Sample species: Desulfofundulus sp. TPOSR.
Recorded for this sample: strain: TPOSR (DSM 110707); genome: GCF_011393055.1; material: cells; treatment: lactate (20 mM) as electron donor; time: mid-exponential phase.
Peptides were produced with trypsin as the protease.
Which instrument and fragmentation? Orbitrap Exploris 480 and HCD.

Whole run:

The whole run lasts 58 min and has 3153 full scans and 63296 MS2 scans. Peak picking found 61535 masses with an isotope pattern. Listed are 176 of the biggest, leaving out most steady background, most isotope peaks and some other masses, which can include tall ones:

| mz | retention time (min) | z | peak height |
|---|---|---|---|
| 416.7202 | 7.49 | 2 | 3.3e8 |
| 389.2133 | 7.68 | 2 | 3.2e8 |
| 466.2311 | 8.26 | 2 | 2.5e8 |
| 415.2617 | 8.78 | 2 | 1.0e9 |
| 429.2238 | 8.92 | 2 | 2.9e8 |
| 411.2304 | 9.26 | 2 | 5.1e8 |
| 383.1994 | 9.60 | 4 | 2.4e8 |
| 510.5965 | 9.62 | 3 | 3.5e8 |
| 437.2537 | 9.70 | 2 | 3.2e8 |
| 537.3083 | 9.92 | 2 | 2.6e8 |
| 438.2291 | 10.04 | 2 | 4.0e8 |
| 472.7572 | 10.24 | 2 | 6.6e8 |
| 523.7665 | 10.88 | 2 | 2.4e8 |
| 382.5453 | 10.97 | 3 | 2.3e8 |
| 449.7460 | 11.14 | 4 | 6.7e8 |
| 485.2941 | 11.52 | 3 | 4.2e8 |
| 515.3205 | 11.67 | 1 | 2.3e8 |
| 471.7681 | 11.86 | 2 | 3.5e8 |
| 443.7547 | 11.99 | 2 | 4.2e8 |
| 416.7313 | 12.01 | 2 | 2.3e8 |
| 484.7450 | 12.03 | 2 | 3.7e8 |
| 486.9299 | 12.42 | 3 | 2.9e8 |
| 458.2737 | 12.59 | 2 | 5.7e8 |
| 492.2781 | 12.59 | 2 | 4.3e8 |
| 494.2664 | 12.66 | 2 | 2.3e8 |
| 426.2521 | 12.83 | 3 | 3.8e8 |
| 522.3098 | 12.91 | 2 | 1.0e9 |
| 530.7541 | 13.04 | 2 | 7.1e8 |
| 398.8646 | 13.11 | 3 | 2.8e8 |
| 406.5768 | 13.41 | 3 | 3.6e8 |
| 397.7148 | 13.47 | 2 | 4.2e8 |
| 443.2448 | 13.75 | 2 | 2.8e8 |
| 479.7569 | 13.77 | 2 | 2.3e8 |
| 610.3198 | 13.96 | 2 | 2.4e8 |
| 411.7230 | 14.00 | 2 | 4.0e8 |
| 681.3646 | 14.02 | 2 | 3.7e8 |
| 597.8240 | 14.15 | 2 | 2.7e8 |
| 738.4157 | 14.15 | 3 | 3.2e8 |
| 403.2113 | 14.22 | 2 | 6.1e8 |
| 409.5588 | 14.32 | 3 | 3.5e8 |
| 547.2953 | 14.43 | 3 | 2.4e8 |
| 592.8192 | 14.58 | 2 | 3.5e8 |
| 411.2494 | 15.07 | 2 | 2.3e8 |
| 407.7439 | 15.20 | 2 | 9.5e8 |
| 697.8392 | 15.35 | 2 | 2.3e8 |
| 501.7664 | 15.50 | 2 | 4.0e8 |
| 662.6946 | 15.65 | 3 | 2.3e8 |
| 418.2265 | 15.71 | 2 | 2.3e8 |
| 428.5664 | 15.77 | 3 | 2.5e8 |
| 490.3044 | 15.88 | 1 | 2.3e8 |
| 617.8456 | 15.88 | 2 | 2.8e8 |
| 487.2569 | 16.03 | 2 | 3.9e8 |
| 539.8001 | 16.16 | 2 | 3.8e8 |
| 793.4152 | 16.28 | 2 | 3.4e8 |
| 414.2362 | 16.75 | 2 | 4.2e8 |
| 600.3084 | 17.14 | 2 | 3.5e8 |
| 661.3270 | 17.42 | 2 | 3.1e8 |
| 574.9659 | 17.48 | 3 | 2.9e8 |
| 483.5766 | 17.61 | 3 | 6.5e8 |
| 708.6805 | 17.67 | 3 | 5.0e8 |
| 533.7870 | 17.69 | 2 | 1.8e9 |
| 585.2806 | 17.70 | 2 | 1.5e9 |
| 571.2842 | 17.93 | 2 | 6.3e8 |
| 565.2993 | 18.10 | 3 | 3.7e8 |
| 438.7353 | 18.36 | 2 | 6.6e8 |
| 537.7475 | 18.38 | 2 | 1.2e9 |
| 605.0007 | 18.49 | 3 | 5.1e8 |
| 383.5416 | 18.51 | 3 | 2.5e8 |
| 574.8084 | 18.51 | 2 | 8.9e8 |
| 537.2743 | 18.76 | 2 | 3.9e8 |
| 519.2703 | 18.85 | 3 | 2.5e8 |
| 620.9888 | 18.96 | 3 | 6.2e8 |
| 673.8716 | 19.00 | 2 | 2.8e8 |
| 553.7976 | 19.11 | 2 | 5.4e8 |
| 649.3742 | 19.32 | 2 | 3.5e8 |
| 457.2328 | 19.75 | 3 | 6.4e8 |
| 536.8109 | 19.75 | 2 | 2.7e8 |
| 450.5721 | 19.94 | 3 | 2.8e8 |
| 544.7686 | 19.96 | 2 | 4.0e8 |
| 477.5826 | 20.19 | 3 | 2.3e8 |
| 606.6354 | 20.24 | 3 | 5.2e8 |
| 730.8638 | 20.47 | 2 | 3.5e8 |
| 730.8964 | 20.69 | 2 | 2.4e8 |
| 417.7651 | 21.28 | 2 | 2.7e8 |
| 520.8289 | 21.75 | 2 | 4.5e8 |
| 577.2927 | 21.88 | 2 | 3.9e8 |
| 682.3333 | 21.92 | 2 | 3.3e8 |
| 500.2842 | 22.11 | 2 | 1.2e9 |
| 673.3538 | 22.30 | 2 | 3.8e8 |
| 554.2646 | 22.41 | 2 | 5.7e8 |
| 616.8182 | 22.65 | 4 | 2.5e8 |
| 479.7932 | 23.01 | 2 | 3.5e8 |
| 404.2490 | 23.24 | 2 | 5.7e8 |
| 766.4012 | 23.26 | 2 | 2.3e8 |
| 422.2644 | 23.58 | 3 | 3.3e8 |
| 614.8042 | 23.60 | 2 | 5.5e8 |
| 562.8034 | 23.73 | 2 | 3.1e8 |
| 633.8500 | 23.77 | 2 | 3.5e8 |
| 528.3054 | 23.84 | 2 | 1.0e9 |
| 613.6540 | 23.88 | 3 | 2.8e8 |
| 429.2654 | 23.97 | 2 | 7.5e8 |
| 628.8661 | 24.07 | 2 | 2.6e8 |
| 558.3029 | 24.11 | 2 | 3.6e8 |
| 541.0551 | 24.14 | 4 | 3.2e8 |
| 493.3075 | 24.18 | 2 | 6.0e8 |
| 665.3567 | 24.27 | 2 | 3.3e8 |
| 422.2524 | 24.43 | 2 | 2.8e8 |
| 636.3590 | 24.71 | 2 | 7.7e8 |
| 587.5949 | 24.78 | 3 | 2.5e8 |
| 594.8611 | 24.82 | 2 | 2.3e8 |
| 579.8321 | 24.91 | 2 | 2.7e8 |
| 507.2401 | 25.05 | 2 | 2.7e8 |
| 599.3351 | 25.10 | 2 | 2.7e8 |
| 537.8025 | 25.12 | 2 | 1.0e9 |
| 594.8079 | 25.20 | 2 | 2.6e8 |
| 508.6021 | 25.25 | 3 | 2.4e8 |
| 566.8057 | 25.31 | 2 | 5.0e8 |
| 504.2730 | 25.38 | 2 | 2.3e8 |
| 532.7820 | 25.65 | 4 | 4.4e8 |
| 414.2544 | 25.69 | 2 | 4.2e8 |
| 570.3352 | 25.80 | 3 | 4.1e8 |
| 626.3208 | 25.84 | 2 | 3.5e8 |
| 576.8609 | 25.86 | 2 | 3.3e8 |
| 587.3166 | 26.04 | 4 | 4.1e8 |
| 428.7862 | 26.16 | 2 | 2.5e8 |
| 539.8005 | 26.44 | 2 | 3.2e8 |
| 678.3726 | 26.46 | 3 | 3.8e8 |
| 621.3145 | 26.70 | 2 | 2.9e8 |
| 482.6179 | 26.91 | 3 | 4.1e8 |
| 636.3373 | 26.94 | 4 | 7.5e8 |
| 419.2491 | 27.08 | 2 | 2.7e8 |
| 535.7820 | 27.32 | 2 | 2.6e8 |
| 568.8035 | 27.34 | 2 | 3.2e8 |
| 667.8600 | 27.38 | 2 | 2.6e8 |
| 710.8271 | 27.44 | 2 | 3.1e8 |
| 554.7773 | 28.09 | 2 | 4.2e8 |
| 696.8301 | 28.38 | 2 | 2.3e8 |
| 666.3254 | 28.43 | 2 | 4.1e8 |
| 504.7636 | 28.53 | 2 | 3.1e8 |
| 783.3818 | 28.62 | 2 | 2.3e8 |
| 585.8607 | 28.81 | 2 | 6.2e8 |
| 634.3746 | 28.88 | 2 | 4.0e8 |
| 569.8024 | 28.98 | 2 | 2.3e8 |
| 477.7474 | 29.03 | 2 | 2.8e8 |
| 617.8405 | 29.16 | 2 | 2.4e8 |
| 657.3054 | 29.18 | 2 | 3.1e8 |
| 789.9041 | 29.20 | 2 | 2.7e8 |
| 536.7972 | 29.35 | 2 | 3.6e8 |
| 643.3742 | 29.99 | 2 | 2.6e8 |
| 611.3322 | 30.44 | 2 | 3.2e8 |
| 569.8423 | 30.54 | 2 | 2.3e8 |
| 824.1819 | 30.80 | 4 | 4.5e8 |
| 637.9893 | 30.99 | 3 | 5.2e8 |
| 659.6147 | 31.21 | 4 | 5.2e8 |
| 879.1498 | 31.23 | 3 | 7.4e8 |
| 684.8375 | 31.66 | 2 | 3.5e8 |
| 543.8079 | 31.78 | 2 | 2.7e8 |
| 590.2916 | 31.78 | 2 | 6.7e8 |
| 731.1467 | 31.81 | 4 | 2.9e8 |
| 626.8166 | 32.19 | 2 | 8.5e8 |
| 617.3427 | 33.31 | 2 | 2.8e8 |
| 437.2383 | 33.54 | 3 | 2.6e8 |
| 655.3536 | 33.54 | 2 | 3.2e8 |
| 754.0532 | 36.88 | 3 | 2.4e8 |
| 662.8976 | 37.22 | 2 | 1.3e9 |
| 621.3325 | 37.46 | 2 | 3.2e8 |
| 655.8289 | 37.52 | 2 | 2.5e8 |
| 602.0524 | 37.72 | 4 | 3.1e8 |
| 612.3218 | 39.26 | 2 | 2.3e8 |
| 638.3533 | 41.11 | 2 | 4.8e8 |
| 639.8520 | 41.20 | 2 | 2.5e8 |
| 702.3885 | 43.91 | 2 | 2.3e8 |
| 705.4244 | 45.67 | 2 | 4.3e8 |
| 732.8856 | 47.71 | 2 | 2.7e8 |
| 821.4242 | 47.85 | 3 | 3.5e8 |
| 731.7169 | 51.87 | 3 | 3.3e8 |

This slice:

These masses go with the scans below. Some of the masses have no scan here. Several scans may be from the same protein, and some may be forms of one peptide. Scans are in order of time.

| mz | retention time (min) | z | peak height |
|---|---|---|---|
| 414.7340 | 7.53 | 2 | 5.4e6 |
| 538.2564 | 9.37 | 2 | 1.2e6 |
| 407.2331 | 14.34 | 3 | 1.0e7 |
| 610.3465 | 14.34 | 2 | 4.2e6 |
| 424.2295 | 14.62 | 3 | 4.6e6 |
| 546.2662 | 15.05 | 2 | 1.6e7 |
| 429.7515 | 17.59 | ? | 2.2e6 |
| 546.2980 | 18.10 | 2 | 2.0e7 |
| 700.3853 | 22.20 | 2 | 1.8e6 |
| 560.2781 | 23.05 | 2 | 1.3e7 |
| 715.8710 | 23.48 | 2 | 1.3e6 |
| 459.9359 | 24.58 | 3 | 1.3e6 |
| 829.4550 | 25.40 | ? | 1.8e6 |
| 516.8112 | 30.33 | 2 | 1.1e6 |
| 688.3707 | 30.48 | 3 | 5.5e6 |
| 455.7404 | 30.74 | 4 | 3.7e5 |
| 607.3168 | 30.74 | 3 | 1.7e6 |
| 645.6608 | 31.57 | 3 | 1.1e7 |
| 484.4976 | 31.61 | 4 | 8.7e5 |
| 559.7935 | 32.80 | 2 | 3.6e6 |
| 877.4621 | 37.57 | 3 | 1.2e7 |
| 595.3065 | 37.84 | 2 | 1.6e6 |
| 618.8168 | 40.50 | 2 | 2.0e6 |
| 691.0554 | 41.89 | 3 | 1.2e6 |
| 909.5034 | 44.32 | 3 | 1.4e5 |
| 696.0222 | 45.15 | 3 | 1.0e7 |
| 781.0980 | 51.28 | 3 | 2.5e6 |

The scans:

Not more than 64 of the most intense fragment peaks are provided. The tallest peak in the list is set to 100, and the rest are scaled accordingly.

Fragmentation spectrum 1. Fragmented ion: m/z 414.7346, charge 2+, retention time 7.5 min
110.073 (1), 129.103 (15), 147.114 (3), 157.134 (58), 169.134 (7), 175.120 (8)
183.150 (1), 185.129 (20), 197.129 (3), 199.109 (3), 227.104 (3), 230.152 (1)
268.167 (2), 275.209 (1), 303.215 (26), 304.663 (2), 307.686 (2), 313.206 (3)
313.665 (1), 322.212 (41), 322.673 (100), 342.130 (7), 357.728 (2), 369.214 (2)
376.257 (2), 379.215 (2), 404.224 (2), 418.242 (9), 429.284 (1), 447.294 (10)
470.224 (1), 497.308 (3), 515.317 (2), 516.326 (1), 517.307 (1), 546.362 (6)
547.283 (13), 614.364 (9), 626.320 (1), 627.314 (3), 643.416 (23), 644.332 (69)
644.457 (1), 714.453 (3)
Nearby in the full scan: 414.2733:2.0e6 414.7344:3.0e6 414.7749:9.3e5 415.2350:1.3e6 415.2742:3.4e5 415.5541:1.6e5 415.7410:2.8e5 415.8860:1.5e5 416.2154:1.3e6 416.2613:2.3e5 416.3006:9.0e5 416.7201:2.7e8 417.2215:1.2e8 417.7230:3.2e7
Ion assignments: 175.120 = y1; 303.215 = y2; 418.242 = y3; 547.283 = y4; 644.332 = y5; 322.673 = y5²⁺; 379.215 = y6²⁺; 185.129 = b2; 627.314 = y5-NH3; 313.665 = y5-H2O²⁺; 157.134 = a2; 199.109 = int(PE-CO); 227.104 = int(PE); 342.130 = int(PED); 470.224 = int(PEDK)
Candidates, best first:
* ALPEDKR (confidence 0.95)
Protein: Transposase (SAMN02745219_01524, A0A1M6FRJ3, Desulfofundulus thermosubterraneus)

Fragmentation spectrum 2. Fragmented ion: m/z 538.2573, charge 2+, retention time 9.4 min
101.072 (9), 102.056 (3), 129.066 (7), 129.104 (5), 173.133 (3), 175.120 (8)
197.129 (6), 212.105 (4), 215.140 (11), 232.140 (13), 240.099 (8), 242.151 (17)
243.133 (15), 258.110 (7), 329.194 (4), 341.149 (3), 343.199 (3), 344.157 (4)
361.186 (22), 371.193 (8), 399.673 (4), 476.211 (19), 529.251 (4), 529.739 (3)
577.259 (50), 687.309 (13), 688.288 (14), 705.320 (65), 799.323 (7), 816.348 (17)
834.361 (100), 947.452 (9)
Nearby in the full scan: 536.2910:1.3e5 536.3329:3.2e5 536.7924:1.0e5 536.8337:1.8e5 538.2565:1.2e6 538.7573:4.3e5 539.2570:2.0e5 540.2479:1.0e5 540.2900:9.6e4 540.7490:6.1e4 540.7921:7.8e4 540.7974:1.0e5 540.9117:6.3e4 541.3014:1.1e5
Ion assignments: 175.120 = y1; 232.140 = y2; 361.186 = y3; 476.211 = y4; 577.259 = y5; 705.320 = y6; 834.361 = y7; 947.452 = y8; 129.066 = b2; 242.151 = b3; 371.193 = b4; 344.157 = y3-NH3; 687.309 = y6-H2O; 688.288 = y6-NH3; 816.348 = y7-H2O; 101.072 = a2; 343.199 = a4; 529.251 = precursor-H2O²⁺; 529.739 = precursor-NH3²⁺; 215.140 = int(IE-CO); 240.099 = int(EQ-H2O); 243.133 = int(IE); 258.110 = int(EQ); 102.056 = E immonium
Candidates, best first:
* GAIEQTDEGR (confidence 0.99)
Protein: 3'-5' exoribonuclease (SAMN02745219_00392, A0A1M6BCS3, Desulfofundulus thermosubterraneus)

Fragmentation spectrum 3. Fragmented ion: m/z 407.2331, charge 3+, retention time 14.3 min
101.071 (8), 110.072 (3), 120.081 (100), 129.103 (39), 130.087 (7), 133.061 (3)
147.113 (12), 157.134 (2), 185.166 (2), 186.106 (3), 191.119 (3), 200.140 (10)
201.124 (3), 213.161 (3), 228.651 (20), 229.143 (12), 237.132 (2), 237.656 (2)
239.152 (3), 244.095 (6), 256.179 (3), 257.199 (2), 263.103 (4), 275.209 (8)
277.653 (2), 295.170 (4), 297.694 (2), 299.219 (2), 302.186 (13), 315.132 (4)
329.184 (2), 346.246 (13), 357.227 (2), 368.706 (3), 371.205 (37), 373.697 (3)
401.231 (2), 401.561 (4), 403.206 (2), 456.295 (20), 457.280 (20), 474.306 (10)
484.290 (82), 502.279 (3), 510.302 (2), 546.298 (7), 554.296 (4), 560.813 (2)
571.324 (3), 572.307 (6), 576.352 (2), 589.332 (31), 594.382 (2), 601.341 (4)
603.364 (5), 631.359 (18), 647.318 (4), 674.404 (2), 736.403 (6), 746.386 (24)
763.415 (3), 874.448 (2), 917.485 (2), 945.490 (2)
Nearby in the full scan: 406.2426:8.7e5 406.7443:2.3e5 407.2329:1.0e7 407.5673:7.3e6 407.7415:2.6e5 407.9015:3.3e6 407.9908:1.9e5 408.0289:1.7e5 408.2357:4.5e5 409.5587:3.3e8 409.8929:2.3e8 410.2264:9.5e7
Ion assignments: 147.113 = y1; 275.209 = y2; 346.246 = y3; 474.306 = y4; 237.656 = y4²⁺; 589.332 = y5; 295.170 = y5²⁺; 736.403 = y6; 368.706 = y6²⁺; 560.813 = y9²⁺; 256.179 = b2; 371.205 = b3; 186.106 = b3²⁺; 484.290 = b4; 631.359 = b5; 746.386 = b6; 373.697 = b6²⁺; 874.448 = b7; 945.490 = b8; 129.103 = y1-H2O; 130.087 = y1-NH3; 257.199 = y2-H2O; 456.295 = y4-H2O; 457.280 = y4-NH3; 229.143 = y4-NH3²⁺; 571.324 = y5-H2O; 572.307 = y5-NH3; 239.152 = b2-NH3; 603.364 = a5; 917.485 = a8; 401.231 = precursor-H2O³⁺; 401.561 = precursor-NH3³⁺; 200.140 = int(AK); 244.095 = int(DQ); 263.103 = int(FD); 315.132 = int(DQA); 101.071 = Q immonium; 120.081 = F immonium
Candidates, best first:
* VRDLFDQAKK (confidence 0.99)
Protein: ATP-dependent zinc metalloprotease FtsH (ftsH, A0A1M6DXY9, Desulfofundulus thermosubterraneus)

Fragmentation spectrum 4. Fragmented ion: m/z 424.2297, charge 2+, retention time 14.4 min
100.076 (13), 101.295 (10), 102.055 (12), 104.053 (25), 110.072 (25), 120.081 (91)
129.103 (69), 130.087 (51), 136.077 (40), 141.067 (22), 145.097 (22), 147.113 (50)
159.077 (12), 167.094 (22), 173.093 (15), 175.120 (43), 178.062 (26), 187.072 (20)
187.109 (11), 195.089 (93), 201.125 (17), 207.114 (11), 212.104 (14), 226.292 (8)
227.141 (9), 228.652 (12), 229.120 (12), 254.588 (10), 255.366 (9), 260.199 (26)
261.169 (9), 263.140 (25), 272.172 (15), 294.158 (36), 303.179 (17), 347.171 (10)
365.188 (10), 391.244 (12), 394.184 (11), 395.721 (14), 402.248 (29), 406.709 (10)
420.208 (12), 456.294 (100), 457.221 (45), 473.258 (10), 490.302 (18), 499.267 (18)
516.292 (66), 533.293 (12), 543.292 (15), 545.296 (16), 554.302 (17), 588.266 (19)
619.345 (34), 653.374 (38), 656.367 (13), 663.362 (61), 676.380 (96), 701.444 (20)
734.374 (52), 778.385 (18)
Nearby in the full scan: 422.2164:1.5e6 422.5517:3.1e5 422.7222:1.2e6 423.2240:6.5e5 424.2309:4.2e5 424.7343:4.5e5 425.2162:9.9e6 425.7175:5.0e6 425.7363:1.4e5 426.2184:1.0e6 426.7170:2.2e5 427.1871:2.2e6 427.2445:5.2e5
Ion assignments: 147.113 = y1; 260.199 = y2; 391.244 = y3; 554.302 = y4; 653.374 = y5; 395.721 = y6²⁺; 195.089 = b2; 294.158 = b3; 457.221 = b4; 588.266 = b5; 129.103 = y1-H2O; 130.087 = y1-NH3; 167.094 = a2; 394.184 = int(VYM); 104.053 = M immonium; 110.072 = H immonium; 136.077 = Y immonium
Candidates, best first:
* GHVYMLK (confidence 0.99)
Protein: nitrite reductase (cytochrome; ammonia-forming) (GFC01_16690, A0A6N7IW88, Desulfofundulus thermobenzoicus)

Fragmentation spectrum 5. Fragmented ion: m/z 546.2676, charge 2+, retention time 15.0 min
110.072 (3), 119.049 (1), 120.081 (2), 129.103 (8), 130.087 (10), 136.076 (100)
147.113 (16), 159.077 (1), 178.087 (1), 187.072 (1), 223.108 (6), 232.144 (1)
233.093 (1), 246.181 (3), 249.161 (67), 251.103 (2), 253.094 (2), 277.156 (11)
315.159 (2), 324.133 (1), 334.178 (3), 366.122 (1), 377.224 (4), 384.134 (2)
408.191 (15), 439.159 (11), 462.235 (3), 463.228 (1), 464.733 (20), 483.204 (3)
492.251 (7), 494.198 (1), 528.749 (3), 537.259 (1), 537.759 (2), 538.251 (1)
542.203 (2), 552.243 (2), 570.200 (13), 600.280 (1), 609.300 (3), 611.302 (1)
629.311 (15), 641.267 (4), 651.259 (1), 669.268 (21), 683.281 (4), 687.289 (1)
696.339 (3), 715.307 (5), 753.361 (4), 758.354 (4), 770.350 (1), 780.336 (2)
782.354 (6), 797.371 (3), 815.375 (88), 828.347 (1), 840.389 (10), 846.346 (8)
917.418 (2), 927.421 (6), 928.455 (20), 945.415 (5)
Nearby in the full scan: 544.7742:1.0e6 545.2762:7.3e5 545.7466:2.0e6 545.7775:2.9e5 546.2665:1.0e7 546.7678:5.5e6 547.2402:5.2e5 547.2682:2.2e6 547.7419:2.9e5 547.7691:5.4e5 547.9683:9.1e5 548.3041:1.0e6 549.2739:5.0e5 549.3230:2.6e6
Ion assignments: no assignments
Candidates, best first: none found

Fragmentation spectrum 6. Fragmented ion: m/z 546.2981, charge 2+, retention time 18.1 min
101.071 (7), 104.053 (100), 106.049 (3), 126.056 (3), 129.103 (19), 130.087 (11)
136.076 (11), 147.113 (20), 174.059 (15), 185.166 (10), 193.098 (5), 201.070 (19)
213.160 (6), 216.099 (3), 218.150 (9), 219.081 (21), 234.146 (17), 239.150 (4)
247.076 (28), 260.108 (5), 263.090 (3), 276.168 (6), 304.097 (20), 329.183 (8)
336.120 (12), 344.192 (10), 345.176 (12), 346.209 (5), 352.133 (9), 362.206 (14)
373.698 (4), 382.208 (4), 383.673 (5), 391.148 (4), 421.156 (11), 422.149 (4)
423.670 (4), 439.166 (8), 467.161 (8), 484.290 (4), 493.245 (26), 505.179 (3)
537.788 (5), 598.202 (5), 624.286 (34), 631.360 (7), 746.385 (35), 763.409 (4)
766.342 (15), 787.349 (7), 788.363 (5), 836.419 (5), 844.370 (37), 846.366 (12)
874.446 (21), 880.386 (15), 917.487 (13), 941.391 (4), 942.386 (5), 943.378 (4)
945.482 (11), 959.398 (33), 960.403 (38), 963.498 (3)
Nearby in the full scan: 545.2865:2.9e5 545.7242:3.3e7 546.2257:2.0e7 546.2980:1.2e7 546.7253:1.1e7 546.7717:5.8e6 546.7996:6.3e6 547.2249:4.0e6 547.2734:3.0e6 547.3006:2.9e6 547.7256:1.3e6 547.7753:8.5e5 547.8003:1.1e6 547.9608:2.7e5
Compared with scan 3, the neutral mass is about 128.10 Da lighter. Recurring here: scan 3's b4, b5, b6, b6²⁺, b7, b8 and y1. Moved by the same mass: scan 3's y3 to 218.150 (y2 here), y4 to 346.209 (y3 here).
Ion assignments: 147.113 = y1; 218.150 = y2; 346.209 = y3; 836.419 = y7; 484.290 = b4; 631.360 = b5; 746.385 = b6; 373.698 = b6²⁺; 874.446 = b7; 945.482 = b8; 129.103 = y1-H2O; 130.087 = y1-NH3; 329.183 = y3-NH3; 239.150 = b2-NH3; 917.487 = a8; 537.788 = precursor-NH3²⁺; 101.071 = Q immonium
Candidates, best first:
* VRDLFDQAK (confidence 0.99)
Protein: ATP-dependent zinc metalloprotease FtsH (ftsH, A0A1M6DXY9, Desulfofundulus thermosubterraneus)
Another precursor seems to contribute: MDGYMMQSK/2 at m/z 545.72, with 234.146 = y2; 247.076 = b2; 304.097 = b3; 362.206 = y3; 467.161 = b4; 493.245 = y4; 598.202 = b5; 624.286 = y5; 787.349 = y6; 844.370 = y7; 959.398 = y8

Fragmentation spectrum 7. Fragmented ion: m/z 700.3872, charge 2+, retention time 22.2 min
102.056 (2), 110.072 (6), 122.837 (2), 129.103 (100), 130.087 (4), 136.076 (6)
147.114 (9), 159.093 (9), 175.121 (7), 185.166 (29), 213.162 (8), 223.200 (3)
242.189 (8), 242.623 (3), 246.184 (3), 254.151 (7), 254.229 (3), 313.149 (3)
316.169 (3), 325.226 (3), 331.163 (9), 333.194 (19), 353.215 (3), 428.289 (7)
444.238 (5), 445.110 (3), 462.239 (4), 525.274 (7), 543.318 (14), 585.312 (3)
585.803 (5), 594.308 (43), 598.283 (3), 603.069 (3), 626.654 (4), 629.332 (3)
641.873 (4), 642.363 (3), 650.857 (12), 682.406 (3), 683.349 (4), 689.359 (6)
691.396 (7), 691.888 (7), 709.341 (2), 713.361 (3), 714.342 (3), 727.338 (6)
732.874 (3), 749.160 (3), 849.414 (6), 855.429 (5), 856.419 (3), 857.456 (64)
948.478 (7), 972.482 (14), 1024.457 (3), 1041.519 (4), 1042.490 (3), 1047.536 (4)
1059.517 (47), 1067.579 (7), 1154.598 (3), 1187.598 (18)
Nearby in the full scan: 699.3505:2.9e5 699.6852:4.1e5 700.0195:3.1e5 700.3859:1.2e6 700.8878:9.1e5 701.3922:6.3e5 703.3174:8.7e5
Ion assignments: 147.114 = y1; 333.194 = y2; 462.239 = y3; 689.359 = y5; 857.456 = y7; 972.482 = y8; 1059.517 = y9; 1187.598 = y10; 594.308 = y10²⁺; 650.857 = y11²⁺; 213.162 = b2; 428.289 = b4; 543.318 = b5; 1067.579 = b10; 129.103 = y1-H2O; 130.087 = y1-NH3; 316.169 = y2-NH3; 1041.519 = y9-H2O; 1042.490 = y9-NH3; 585.312 = y10-H2O²⁺; 585.803 = y10-NH3²⁺; 185.166 = a2; 242.189 = int(IK); 331.163 = int(KSD); 525.274 = int(PANLE); 102.056 = E immonium; 159.093 = W immonium
Candidates, best first:
* VIKSDPANLEWK (confidence 0.99)
Protein: nitrite reductase (cytochrome; ammonia-forming) (GFC01_16690, A0A6N7IW88, Desulfofundulus thermobenzoicus)

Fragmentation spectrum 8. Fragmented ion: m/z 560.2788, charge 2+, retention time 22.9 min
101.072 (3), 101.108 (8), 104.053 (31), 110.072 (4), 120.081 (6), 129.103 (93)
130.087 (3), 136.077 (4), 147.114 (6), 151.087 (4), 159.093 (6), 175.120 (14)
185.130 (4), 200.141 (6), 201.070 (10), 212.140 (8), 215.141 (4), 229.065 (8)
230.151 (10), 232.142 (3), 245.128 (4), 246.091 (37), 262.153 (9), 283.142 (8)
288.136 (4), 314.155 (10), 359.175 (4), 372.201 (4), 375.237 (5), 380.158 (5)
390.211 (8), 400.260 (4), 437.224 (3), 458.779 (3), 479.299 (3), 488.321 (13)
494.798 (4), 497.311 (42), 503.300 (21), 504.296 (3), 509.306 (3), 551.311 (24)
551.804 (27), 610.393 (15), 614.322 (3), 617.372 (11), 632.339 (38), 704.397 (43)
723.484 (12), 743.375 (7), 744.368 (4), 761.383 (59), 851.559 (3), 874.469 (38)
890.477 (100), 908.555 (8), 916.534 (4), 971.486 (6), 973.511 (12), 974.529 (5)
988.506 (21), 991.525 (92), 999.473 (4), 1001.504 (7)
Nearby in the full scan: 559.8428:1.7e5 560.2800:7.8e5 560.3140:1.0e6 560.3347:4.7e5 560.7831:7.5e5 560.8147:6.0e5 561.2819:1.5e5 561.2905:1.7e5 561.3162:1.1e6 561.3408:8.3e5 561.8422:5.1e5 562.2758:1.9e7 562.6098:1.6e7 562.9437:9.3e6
Ion assignments: 175.120 = y1; 262.153 = y2; 390.211 = y3; 503.300 = y4; 632.339 = y5; 761.383 = y6; 874.469 = y7; 988.506 = y8; 246.091 = b2; 359.175 = b3; 245.128 = y2-NH3; 372.201 = y3-H2O; 614.322 = y5-H2O; 743.375 = y6-H2O; 971.486 = y8-NH3; 229.065 = b2-NH3; 101.072 = Q immonium; 104.053 = M immonium
Candidates, best first:
* MNIEELQSR (confidence 0.99)
Protein: Transposase (SAMN02745219_01524, A0A1M6FRJ3, Desulfofundulus thermosubterraneus)

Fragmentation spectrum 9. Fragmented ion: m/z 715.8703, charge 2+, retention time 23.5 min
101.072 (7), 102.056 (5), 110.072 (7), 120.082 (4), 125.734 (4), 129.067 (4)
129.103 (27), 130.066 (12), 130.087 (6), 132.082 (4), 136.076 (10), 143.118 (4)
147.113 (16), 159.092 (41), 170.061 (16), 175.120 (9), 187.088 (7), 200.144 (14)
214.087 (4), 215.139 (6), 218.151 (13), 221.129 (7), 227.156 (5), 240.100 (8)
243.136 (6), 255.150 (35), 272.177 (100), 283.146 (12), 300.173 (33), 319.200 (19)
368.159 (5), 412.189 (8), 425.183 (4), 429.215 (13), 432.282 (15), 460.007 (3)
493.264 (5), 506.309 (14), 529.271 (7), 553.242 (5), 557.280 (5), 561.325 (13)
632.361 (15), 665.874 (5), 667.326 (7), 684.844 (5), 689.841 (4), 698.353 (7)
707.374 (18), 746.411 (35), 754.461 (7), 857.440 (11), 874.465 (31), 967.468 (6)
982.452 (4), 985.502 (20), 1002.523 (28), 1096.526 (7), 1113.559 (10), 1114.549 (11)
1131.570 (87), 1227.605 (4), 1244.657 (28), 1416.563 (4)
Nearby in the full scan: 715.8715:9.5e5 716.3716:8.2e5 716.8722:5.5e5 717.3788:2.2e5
Ion assignments: 147.113 = y1; 218.151 = y2; 319.200 = y3; 432.282 = y4; 561.325 = y5; 632.361 = y6; 746.411 = y7; 874.465 = y8; 1002.523 = y9; 1131.570 = y10; 1244.657 = y11; 300.173 = b2; 429.215 = b3; 557.280 = b4; 129.103 = y1-H2O; 130.087 = y1-NH3; 857.440 = y8-NH3; 985.502 = y9-NH3; 1113.559 = y10-H2O; 1114.549 = y10-NH3; 1227.605 = y11-NH3; 667.326 = b5-H2O; 272.177 = a2; 215.139 = int(LT); 243.136 = int(LE); 101.072 = Q immonium; 102.056 = E immonium; 159.092 = W immonium
Candidates, best first:
* WLEQQNAELTAK (confidence 0.99)
Protein: Transposase (SAMN02745219_01524, A0A1M6FRJ3, Desulfofundulus thermosubterraneus)

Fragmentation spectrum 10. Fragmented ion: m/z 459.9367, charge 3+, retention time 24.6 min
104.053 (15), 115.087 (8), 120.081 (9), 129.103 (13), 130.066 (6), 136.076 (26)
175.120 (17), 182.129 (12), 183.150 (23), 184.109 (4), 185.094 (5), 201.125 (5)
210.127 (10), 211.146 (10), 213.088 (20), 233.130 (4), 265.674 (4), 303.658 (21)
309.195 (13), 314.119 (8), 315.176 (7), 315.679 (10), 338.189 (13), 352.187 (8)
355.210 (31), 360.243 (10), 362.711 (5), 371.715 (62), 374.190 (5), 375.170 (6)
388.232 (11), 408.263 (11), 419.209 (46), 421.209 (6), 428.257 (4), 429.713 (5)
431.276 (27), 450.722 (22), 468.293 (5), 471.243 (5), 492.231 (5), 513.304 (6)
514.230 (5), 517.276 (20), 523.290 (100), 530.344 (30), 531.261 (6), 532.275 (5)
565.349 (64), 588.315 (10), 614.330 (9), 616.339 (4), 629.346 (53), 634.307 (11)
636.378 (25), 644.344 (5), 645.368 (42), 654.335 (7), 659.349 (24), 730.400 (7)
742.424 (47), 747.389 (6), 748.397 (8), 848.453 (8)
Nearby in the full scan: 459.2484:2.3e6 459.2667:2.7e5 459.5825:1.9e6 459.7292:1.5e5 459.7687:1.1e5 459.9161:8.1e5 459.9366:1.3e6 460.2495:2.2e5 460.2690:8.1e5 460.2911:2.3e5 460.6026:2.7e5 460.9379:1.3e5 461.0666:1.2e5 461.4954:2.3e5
Ion assignments: 431.276 = y4; 530.344 = y5; 265.674 = y5²⁺; 645.368 = y6; 742.424 = y7; 371.715 = y7²⁺; 428.257 = y8²⁺; 523.290 = b5; 636.378 = b6; 848.453 = b8; 616.339 = b12²⁺; 129.103 = y1-H2O; 362.711 = y7-H2O²⁺; 210.127 = b2-H2O; 309.195 = b3-H2O; 408.263 = b4-H2O
Candidates, best first:
* QVVVD(-h2o)IPDVAGRK (confidence 0.80)
Protein: ATP-dependent zinc metalloprotease FtsH (ftsH, A0A1M6DXY9, Desulfofundulus thermosubterraneus), if the peptide is right

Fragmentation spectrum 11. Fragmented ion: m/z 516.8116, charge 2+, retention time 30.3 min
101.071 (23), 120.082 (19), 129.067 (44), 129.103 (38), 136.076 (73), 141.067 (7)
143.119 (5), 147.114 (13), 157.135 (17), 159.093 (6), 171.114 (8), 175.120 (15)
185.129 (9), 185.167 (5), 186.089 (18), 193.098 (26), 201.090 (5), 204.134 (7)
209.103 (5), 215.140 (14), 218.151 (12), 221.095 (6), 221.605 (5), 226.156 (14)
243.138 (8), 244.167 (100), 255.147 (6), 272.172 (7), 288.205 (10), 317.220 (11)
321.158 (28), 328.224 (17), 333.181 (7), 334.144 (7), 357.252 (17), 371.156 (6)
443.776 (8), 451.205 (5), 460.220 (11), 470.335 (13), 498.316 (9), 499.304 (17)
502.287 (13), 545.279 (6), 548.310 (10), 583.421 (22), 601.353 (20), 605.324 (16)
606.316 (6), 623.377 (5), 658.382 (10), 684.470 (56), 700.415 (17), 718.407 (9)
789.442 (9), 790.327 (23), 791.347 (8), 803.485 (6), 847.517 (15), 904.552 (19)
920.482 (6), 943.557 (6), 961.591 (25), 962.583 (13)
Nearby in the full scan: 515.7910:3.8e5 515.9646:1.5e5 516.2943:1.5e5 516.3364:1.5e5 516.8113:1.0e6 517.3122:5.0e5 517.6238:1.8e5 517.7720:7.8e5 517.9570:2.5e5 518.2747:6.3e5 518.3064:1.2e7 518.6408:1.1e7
Ion assignments: 147.114 = y1; 244.167 = y2; 357.252 = y3; 470.335 = y4; 583.421 = y5; 684.470 = y6; 904.552 = y8; 129.067 = b2; 186.089 = b3; 129.103 = y1-H2O; 226.156 = y2-H2O; 443.776 = y8-H2O²⁺; 943.557 = y9-H2O; 545.279 = b6-H2O; 101.071 = a2; 193.098 = int(GY-CO); 215.140 = int(TL); 221.095 = int(GY); 328.224 = int(TLL); 136.076 = Y immonium
Candidates, best first:
* AGGYTLLLPK (confidence 0.99)
Protein: ATP-dependent zinc metalloprotease FtsH (ftsH, A0A1M6DXY9, Desulfofundulus thermosubterraneus)

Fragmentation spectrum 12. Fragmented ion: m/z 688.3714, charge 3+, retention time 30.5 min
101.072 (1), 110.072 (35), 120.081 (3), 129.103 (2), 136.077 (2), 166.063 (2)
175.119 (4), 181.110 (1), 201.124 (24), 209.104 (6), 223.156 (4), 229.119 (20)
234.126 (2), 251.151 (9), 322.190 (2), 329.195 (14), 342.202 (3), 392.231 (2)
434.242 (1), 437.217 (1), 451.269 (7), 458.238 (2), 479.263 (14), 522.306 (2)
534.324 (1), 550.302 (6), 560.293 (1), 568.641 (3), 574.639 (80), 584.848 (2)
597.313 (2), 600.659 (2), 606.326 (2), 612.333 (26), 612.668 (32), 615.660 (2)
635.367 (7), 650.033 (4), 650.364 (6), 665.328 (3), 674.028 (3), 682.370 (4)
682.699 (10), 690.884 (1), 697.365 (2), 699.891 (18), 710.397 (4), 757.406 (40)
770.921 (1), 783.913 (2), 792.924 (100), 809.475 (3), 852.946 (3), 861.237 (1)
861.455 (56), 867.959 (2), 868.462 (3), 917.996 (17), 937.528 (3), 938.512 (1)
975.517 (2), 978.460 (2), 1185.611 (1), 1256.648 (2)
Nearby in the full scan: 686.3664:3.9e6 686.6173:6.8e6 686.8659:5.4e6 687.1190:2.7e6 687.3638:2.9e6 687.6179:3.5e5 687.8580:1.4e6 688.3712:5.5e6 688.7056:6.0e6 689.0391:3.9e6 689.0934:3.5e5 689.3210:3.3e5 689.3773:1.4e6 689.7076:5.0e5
Ion assignments: no assignments
Candidates, best first: no peptide assigned

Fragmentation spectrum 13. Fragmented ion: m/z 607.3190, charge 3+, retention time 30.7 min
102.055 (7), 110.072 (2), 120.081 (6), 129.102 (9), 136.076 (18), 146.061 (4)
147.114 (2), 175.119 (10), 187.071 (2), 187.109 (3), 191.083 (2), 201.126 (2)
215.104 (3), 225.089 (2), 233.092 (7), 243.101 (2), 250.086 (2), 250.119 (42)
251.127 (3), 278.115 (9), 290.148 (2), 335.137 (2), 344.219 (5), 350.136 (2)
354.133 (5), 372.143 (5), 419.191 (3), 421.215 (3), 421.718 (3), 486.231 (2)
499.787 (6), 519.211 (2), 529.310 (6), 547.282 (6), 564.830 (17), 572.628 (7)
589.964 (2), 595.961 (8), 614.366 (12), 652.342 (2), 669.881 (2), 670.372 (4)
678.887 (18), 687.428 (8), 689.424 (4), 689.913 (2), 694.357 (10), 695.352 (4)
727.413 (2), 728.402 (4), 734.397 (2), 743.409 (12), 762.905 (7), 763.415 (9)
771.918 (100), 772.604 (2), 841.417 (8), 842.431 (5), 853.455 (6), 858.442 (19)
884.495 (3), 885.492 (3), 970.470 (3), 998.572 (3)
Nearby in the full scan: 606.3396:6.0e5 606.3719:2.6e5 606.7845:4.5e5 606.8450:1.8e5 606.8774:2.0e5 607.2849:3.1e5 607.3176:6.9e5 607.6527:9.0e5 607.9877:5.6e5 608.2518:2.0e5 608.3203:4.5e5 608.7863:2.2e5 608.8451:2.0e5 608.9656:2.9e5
Ion assignments: 175.119 = y1; 687.428 = y5; 344.219 = y5²⁺; 529.310 = y9²⁺; 564.830 = y10²⁺; 614.366 = y11²⁺; 678.887 = y12²⁺; 743.409 = y13²⁺; 771.918 = y14²⁺; 853.455 = y15²⁺; 278.115 = b2; 335.137 = b3; 669.881 = y12-H2O²⁺; 670.372 = y12-NH3²⁺; 734.397 = y13-H2O²⁺; 762.905 = y14-H2O²⁺; 763.415 = y14-NH3²⁺; 250.119 = a2; 187.071 = int(GE); 350.136 = int(YGE); 102.055 = E immonium; 136.076 = Y immonium
Candidates, best first:
* NYGEEVAAAIDKEVRR (confidence 0.99)
Protein: ATP-dependent zinc metalloprotease FtsH (ftsH, A0A1M6DXY9, Desulfofundulus thermosubterraneus)

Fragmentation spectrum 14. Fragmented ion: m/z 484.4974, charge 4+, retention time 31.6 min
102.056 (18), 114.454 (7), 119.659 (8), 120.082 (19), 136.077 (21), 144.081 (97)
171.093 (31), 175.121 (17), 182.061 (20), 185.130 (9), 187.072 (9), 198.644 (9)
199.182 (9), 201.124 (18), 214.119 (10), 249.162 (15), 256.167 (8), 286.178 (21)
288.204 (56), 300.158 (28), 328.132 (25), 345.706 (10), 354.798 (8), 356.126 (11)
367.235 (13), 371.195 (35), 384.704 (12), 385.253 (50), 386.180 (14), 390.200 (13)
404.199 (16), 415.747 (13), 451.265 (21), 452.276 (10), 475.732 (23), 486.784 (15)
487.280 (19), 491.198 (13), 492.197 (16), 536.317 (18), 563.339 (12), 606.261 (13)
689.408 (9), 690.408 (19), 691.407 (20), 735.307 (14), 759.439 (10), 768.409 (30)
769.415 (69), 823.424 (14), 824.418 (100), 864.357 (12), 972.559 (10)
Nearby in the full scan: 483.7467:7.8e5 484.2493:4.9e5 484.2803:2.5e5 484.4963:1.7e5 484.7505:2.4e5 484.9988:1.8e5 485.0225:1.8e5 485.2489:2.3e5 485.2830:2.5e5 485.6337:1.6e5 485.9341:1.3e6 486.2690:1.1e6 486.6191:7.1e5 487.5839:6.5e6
Ion assignments: 175.121 = y1; 759.439 = y6; 415.747 = y7²⁺; 451.265 = y8²⁺; 972.559 = y9; 486.784 = y9²⁺; 536.317 = y10²⁺; 386.180 = b3; 606.261 = b5; 735.307 = b6; 864.357 = b7; 823.424 = y15-H2O²⁺; 102.056 = E immonium; 136.077 = Y immonium
Candidates, best first:
* DRNYGEEVAAAIDKEVR (confidence 0.99)
Protein: ATP-dependent zinc metalloprotease FtsH (ftsH, A0A1M6DXY9, Desulfofundulus thermosubterraneus)

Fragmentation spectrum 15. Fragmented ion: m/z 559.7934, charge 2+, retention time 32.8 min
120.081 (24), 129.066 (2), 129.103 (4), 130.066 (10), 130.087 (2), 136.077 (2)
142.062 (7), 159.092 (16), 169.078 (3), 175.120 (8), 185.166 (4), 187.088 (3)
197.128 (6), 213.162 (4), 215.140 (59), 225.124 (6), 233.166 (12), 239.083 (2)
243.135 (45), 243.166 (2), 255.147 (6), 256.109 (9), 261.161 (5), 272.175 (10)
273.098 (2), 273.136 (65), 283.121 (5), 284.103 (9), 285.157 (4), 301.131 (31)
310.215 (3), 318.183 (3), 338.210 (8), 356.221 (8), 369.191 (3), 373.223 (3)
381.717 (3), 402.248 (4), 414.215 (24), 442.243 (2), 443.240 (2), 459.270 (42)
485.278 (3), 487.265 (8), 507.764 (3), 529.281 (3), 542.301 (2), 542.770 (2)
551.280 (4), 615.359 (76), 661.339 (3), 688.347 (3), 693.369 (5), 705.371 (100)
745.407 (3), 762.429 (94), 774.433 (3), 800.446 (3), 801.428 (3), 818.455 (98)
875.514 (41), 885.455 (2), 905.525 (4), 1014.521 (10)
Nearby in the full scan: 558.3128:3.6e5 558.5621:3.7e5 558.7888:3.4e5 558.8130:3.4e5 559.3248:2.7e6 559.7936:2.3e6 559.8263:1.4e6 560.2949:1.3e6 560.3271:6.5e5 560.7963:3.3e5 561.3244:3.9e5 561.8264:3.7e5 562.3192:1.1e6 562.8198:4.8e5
Ion assignments: 175.120 = y1; 272.175 = y2; 373.223 = y3; 487.265 = y4; 705.371 = y6; 818.455 = y7; 301.131 = b2; 414.215 = b3; 255.147 = y2-NH3; 688.347 = y6-NH3; 800.446 = y7-H2O; 801.428 = y7-NH3; 283.121 = b2-H2O; 284.103 = b2-NH3; 273.136 = a2; 551.280 = precursor-NH3²⁺; 233.166 = int(LF-CO); 261.161 = int(LF); 120.081 = F immonium; 159.092 = W immonium
Candidates, best first:
* NWLFANTPR (confidence 0.99)
Protein: Transposase (SAMN02745219_01524, A0A1M6FRJ3, Desulfofundulus thermosubterraneus)
Another precursor seems to contribute: EIIFGVGGGIR/2 at m/z 559.32, with 243.135 = b2; 356.221 = b3; 402.248 = y4; 459.270 = y5; 615.359 = y7; 762.429 = y8; 875.514 = y9

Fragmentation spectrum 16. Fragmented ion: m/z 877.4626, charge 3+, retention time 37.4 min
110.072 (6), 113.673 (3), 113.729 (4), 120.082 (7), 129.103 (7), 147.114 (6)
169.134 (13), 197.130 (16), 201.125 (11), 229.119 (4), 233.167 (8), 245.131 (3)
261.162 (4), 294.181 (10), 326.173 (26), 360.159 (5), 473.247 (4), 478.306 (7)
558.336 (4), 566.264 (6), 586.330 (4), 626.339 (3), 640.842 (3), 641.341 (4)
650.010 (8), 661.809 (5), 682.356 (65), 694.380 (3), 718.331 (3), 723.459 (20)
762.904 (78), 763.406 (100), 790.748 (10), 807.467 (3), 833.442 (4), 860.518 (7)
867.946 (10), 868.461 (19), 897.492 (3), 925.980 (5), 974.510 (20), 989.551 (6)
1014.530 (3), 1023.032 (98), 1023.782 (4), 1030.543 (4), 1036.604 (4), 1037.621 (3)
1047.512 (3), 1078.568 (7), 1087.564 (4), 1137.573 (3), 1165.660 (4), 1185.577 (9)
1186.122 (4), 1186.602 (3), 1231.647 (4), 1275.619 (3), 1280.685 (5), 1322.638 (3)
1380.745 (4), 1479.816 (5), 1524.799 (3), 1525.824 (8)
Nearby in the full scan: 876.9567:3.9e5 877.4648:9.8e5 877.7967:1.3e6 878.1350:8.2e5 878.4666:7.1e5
Ion assignments: no assignments
Candidates, best first: unidentified

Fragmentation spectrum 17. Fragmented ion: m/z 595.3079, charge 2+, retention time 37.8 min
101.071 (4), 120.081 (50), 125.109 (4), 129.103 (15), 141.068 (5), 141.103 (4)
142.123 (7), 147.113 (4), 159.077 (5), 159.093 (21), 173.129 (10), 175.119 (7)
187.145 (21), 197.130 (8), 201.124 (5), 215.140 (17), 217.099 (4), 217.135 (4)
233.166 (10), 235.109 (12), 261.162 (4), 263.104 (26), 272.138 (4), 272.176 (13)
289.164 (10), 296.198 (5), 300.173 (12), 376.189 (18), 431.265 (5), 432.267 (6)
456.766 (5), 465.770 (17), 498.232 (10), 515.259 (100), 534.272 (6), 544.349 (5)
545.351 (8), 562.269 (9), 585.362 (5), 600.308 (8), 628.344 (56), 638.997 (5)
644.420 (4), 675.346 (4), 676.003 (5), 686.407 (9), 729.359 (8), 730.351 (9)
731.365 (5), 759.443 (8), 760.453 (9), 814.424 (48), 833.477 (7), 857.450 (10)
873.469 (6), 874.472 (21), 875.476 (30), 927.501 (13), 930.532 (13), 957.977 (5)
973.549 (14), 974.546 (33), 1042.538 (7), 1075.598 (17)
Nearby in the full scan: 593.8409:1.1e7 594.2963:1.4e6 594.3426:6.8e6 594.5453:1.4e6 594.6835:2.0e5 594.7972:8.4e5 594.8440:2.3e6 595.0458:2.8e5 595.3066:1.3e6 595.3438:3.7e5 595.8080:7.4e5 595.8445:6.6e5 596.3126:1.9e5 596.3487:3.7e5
Ion assignments: 175.119 = y1; 289.164 = y2; 515.259 = y4; 628.344 = y5; 814.424 = y6; 927.501 = y7; 1042.538 = y8; 263.104 = b2; 376.189 = b3; 562.269 = b4; 272.138 = y2-NH3; 498.232 = y4-NH3; 235.109 = a2; 534.272 = a4; 272.176 = int(LW-CO); 300.173 = int(LW); 120.081 = F immonium; 159.093 = W immonium
Candidates, best first:
* FDLWLPENR (confidence 0.99)
Protein: DNA helicase/exodeoxyribonuclease V, subunit B (SAMN02745219_01957, A0A1M6HA41, Desulfofundulus thermosubterraneus)

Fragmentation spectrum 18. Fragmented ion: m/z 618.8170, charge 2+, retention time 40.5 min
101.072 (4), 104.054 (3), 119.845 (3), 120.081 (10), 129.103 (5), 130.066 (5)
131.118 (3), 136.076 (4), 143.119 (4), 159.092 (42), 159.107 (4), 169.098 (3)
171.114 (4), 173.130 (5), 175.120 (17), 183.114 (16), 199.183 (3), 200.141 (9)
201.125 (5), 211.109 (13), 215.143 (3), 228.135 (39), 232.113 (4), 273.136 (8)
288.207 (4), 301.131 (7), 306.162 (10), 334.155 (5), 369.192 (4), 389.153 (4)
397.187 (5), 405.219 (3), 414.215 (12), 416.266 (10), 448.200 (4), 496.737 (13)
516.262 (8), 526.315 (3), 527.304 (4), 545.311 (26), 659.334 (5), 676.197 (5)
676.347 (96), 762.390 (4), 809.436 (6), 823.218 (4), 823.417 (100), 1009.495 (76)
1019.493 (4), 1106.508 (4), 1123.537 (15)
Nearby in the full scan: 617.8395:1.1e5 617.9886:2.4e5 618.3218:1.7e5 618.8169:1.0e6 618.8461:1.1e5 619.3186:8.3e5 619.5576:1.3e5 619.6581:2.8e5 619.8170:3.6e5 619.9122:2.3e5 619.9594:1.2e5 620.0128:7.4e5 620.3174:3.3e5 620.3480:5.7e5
Ion assignments: 175.120 = y1; 288.207 = y2; 416.266 = y3; 545.311 = y4; 676.347 = y5; 823.417 = y6; 1009.495 = y7; 1123.537 = y8; 228.135 = b2; 414.215 = b3; 496.737 = y7-NH3²⁺; 1106.508 = y8-NH3; 211.109 = b2-NH3; 397.187 = b3-NH3; 200.141 = a2; 273.136 = int(NW-CO); 301.131 = int(NW); 306.162 = int(WF-CO); 334.155 = int(WF); 389.153 = int(MEQ); 448.200 = int(NWF); 101.072 = Q immonium; 104.054 = M immonium; 120.081 = F immonium; 159.092 = W immonium
Candidates, best first:
* LNWFMEQLR (confidence 0.99)
Protein: Transposase (SAMN02745219_01524, A0A1M6FRJ3, Desulfofundulus thermosubterraneus)

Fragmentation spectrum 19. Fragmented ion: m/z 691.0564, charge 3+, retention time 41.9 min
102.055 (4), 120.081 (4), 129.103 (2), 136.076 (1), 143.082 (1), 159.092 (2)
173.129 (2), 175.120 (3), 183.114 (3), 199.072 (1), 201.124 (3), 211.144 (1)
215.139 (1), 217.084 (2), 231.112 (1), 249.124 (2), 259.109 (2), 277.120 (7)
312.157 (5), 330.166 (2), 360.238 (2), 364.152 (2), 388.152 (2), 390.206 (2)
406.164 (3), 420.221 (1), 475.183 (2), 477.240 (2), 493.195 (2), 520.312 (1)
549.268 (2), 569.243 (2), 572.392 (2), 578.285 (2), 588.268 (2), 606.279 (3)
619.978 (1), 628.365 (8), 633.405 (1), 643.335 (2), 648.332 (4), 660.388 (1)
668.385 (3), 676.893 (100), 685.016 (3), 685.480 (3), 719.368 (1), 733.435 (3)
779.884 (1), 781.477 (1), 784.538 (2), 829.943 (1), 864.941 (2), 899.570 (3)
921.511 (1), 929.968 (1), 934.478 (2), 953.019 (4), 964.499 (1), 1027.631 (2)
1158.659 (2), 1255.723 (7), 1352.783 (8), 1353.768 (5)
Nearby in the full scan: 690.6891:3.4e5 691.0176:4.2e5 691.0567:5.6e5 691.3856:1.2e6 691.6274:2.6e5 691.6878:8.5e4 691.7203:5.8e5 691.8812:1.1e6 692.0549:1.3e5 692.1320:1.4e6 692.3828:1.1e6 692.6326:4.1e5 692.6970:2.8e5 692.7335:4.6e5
Ion assignments: 175.120 = y1; 360.238 = y3; 572.392 = y5; 685.480 = y6; 784.538 = y7; 899.570 = y8; 1027.631 = y9; 1158.659 = y10; 1255.723 = y11; 628.365 = y11²⁺; 1352.783 = y12; 676.893 = y12²⁺; 733.435 = y13²⁺; 201.124 = b2; 330.166 = b3; 477.240 = b4; 606.279 = b5; 719.368 = b6; 668.385 = y12-NH3²⁺; 183.114 = b2-H2O; 312.157 = b3-H2O; 588.268 = b5-H2O; 173.129 = a2; 578.285 = a5; 199.072 = int(SE-H2O); 211.144 = int(IP); 217.084 = int(SE); 249.124 = int(EF-CO); 259.109 = int(EF-H2O); 277.120 = int(EF); 364.152 = int(SEF); 388.152 = int(EFE-H2O); 390.206 = int(FEI); 406.164 = int(EFE); 493.195 = int(SEFE); 569.243 = int(PPMQD); 102.055 = E immonium; 120.081 = F immonium
Candidates, best first:
* LSEFEIPPMQDVLLVGKR (confidence 0.90)
Protein: Uncharacterized protein (SAMN02745219_02484, A0A1M6J1J7, Desulfofundulus thermosubterraneus)

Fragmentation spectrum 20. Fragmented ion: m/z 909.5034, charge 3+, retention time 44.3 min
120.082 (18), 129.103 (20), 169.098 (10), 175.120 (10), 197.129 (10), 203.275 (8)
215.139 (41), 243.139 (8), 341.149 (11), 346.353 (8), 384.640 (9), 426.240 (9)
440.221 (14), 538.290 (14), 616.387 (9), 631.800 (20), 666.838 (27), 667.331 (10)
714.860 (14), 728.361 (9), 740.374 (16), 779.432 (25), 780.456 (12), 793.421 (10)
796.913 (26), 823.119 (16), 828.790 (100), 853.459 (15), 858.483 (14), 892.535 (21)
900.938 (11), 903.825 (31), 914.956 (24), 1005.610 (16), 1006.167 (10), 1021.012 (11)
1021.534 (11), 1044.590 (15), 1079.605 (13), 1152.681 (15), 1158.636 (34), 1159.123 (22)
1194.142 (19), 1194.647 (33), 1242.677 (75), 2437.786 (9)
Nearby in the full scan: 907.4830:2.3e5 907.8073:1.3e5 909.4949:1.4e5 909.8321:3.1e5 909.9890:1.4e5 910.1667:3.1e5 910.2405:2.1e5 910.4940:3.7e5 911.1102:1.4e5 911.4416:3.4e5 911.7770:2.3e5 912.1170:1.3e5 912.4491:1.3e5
Ion assignments: 175.120 = y1; 616.387 = y5; 779.432 = y6; 892.535 = y7; 1005.610 = y8; 1152.681 = y9; 1079.605 = y17²⁺; 1158.636 = y19²⁺; 1194.142 = y20²⁺; 1242.677 = y21²⁺; 828.790 = y21³⁺; 243.139 = b2; 1021.534 = y16-NH3²⁺; 714.860 = b13-H2O²⁺; 215.139 = a2; 903.825 = precursor-NH3³⁺; 169.098 = int(PA); 426.240 = int(PAGTV); 120.082 = F immonium; 1194.647 = y20²⁺ isotope
Candidates, best first:
* ELPAGTVDRLHQEQFLIYQVLTR (confidence 0.90)
Protein: DNA helicase/exodeoxyribonuclease V, subunit B (SAMN02745219_01957, A0A1M6HA41, Desulfofundulus thermosubterraneus)

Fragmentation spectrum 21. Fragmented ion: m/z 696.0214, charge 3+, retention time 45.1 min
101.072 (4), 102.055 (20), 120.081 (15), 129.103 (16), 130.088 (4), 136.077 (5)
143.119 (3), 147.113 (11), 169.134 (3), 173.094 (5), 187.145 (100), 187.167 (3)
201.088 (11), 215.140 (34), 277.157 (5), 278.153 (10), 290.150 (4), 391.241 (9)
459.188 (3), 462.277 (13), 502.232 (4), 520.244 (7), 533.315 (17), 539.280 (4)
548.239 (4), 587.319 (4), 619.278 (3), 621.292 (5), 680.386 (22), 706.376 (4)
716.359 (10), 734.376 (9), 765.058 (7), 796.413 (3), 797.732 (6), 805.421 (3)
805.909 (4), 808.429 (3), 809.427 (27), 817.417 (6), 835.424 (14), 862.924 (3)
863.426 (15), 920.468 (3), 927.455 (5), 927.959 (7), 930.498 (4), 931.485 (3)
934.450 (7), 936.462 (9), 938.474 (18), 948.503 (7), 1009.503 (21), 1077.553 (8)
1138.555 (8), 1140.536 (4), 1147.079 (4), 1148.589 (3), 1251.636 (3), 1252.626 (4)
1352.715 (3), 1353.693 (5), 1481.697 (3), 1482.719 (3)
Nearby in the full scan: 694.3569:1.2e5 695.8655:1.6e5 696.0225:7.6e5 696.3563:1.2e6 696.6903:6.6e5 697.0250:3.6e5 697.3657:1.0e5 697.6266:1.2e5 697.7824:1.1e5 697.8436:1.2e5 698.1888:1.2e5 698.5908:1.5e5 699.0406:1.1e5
Ion assignments: no assignments
Candidates, best first: unidentified

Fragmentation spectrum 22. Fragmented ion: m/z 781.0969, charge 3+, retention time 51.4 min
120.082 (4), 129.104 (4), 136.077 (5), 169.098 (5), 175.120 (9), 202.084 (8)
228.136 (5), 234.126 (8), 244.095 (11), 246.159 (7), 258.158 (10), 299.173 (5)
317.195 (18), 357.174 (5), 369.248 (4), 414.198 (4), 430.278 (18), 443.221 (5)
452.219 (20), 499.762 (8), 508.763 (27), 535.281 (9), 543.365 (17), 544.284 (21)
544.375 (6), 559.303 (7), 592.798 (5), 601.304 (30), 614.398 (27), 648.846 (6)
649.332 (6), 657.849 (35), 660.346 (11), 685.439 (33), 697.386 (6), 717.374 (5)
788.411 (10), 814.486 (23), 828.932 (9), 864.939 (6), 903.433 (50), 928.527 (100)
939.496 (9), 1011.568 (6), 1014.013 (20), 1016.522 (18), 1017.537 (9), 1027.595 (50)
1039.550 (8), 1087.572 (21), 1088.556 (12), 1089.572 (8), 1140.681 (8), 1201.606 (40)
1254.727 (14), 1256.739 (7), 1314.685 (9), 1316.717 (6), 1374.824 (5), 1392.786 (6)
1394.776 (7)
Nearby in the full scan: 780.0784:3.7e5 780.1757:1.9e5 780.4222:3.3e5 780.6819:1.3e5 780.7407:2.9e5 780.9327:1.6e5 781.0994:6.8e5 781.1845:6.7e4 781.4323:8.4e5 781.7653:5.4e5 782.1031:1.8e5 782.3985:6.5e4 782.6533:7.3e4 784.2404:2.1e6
Ion assignments: 175.120 = y1; 246.159 = y2; 317.195 = y3; 430.278 = y4; 543.365 = y5; 614.398 = y6; 685.439 = y7; 814.486 = y8; 928.527 = y9; 1027.595 = y10; 1140.681 = y11; 1254.727 = y12; 258.158 = b2; 559.303 = b5; 660.346 = b6; 717.374 = b7; 788.411 = b8; 903.433 = b9; 452.219 = b9²⁺; 1016.522 = b10; 508.763 = b10²⁺; 1087.572 = b11; 544.284 = b11²⁺; 1201.606 = b12; 601.304 = b12²⁺; 1314.685 = b13; 657.849 = b13²⁺; 828.932 = b16²⁺; 443.221 = b9-H2O²⁺; 499.762 = b10-H2O²⁺; 535.281 = b11-H2O²⁺; 592.798 = b12-NH3²⁺; 648.846 = b13-H2O²⁺; 649.332 = b13-NH3²⁺; 1039.550 = b21-H2O²⁺; 228.136 = int(NL); 244.095 = int(NE); 299.173 = int(LAN); 414.198 = int(DLAN); 120.082 = F immonium
Candidates, best first:
* RTPGFTGADLANLVNEAALLAAR (confidence 0.99)
Protein: ATP-dependent zinc metalloprotease FtsH (ftsH, A0A1M6DXY9, Desulfofundulus thermosubterraneus)

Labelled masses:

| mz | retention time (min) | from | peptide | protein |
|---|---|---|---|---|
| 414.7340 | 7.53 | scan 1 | ALPEDKR | Transposase (A0A1M6FRJ3) |
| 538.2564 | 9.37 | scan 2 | GAIEQTDEGR | 3'-5' exoribonuclease (A0A1M6BCS3) |
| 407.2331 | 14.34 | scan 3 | VRDLFDQAKK | ftsH |
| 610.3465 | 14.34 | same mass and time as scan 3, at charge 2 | VRDLFDQAKK | ftsH |
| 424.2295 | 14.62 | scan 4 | GHVYMLK | nitrite reductase (cytochrome; ammonia-forming) (A0A6N7IW88) |
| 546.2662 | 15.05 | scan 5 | not assigned | - |
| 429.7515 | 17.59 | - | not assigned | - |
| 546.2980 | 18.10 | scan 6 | VRDLFDQAK | ftsH |
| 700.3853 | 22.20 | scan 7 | VIKSDPANLEWK | nitrite reductase (cytochrome; ammonia-forming) (A0A6N7IW88) |
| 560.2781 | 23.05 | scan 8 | MNIEELQSR | Transposase (A0A1M6FRJ3) |
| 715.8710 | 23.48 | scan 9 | WLEQQNAELTAK | Transposase (A0A1M6FRJ3) |
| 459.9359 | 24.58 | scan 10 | QVVVD(-h2o)IPDVAGRK (uncertain) | ftsH, if the peptide is right |
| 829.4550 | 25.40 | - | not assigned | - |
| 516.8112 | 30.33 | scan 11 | AGGYTLLLPK | ftsH |
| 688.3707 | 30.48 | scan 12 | not assigned | - |
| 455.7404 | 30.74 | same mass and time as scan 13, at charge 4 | NYGEEVAAAIDKEVRR | ftsH |
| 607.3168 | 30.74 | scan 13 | NYGEEVAAAIDKEVRR | ftsH |
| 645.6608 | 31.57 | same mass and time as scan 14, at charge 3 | DRNYGEEVAAAIDKEVR | ftsH |
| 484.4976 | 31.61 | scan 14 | DRNYGEEVAAAIDKEVR | ftsH |
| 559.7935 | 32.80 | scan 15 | NWLFANTPR | Transposase (A0A1M6FRJ3) |
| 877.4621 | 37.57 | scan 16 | not assigned | - |
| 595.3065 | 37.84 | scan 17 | FDLWLPENR | DNA helicase/exodeoxyribonuclease V, subunit B (A0A1M6HA41) |
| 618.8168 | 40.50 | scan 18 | LNWFMEQLR | Transposase (A0A1M6FRJ3) |
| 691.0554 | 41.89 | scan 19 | LSEFEIPPMQDVLLVGKR | Uncharacterized protein (A0A1M6J1J7) |
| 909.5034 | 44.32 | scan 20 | ELPAGTVDRLHQEQFLIYQVLTR | DNA helicase/exodeoxyribonuclease V, subunit B (A0A1M6HA41) |
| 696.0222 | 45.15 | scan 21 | not assigned | - |
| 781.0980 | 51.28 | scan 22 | RTPGFTGADLANLVNEAALLAAR | ftsH |

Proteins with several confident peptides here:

- Scans 1, 8, 9, 15 and 18: 5 peptides of Transposase (SAMN02745219_01524, A0A1M6FRJ3, Desulfofundulus thermosubterraneus). These scans cover residues 27-35, 45-65, 367-373 and 479-487 of its 549 residues.
- Scans 3, 6, 11, 13, 14 and 22: 6 peptides of ATP-dependent zinc metalloprotease FtsH (ftsH, A0A1M6DXY9, Desulfofundulus thermosubterraneus). These scans cover residues 240-249, 359-381, 449-458 and 539-556 of its 610 residues. Scan 10 may belong here too.
- Scans 4 and 7: 2 peptides of nitrite reductase (cytochrome; ammonia-forming) (GFC01_16690, A0A6N7IW88, Desulfofundulus thermobenzoicus). These scans cover residues 100-106 and 246-257 of its 469 residues.
- Scans 17 and 20: 2 peptides of DNA helicase/exodeoxyribonuclease V, subunit B (SAMN02745219_01957, A0A1M6HA41, Desulfofundulus thermosubterraneus). These scans cover residues 634-656 and 1162-1170 of its 1203 residues.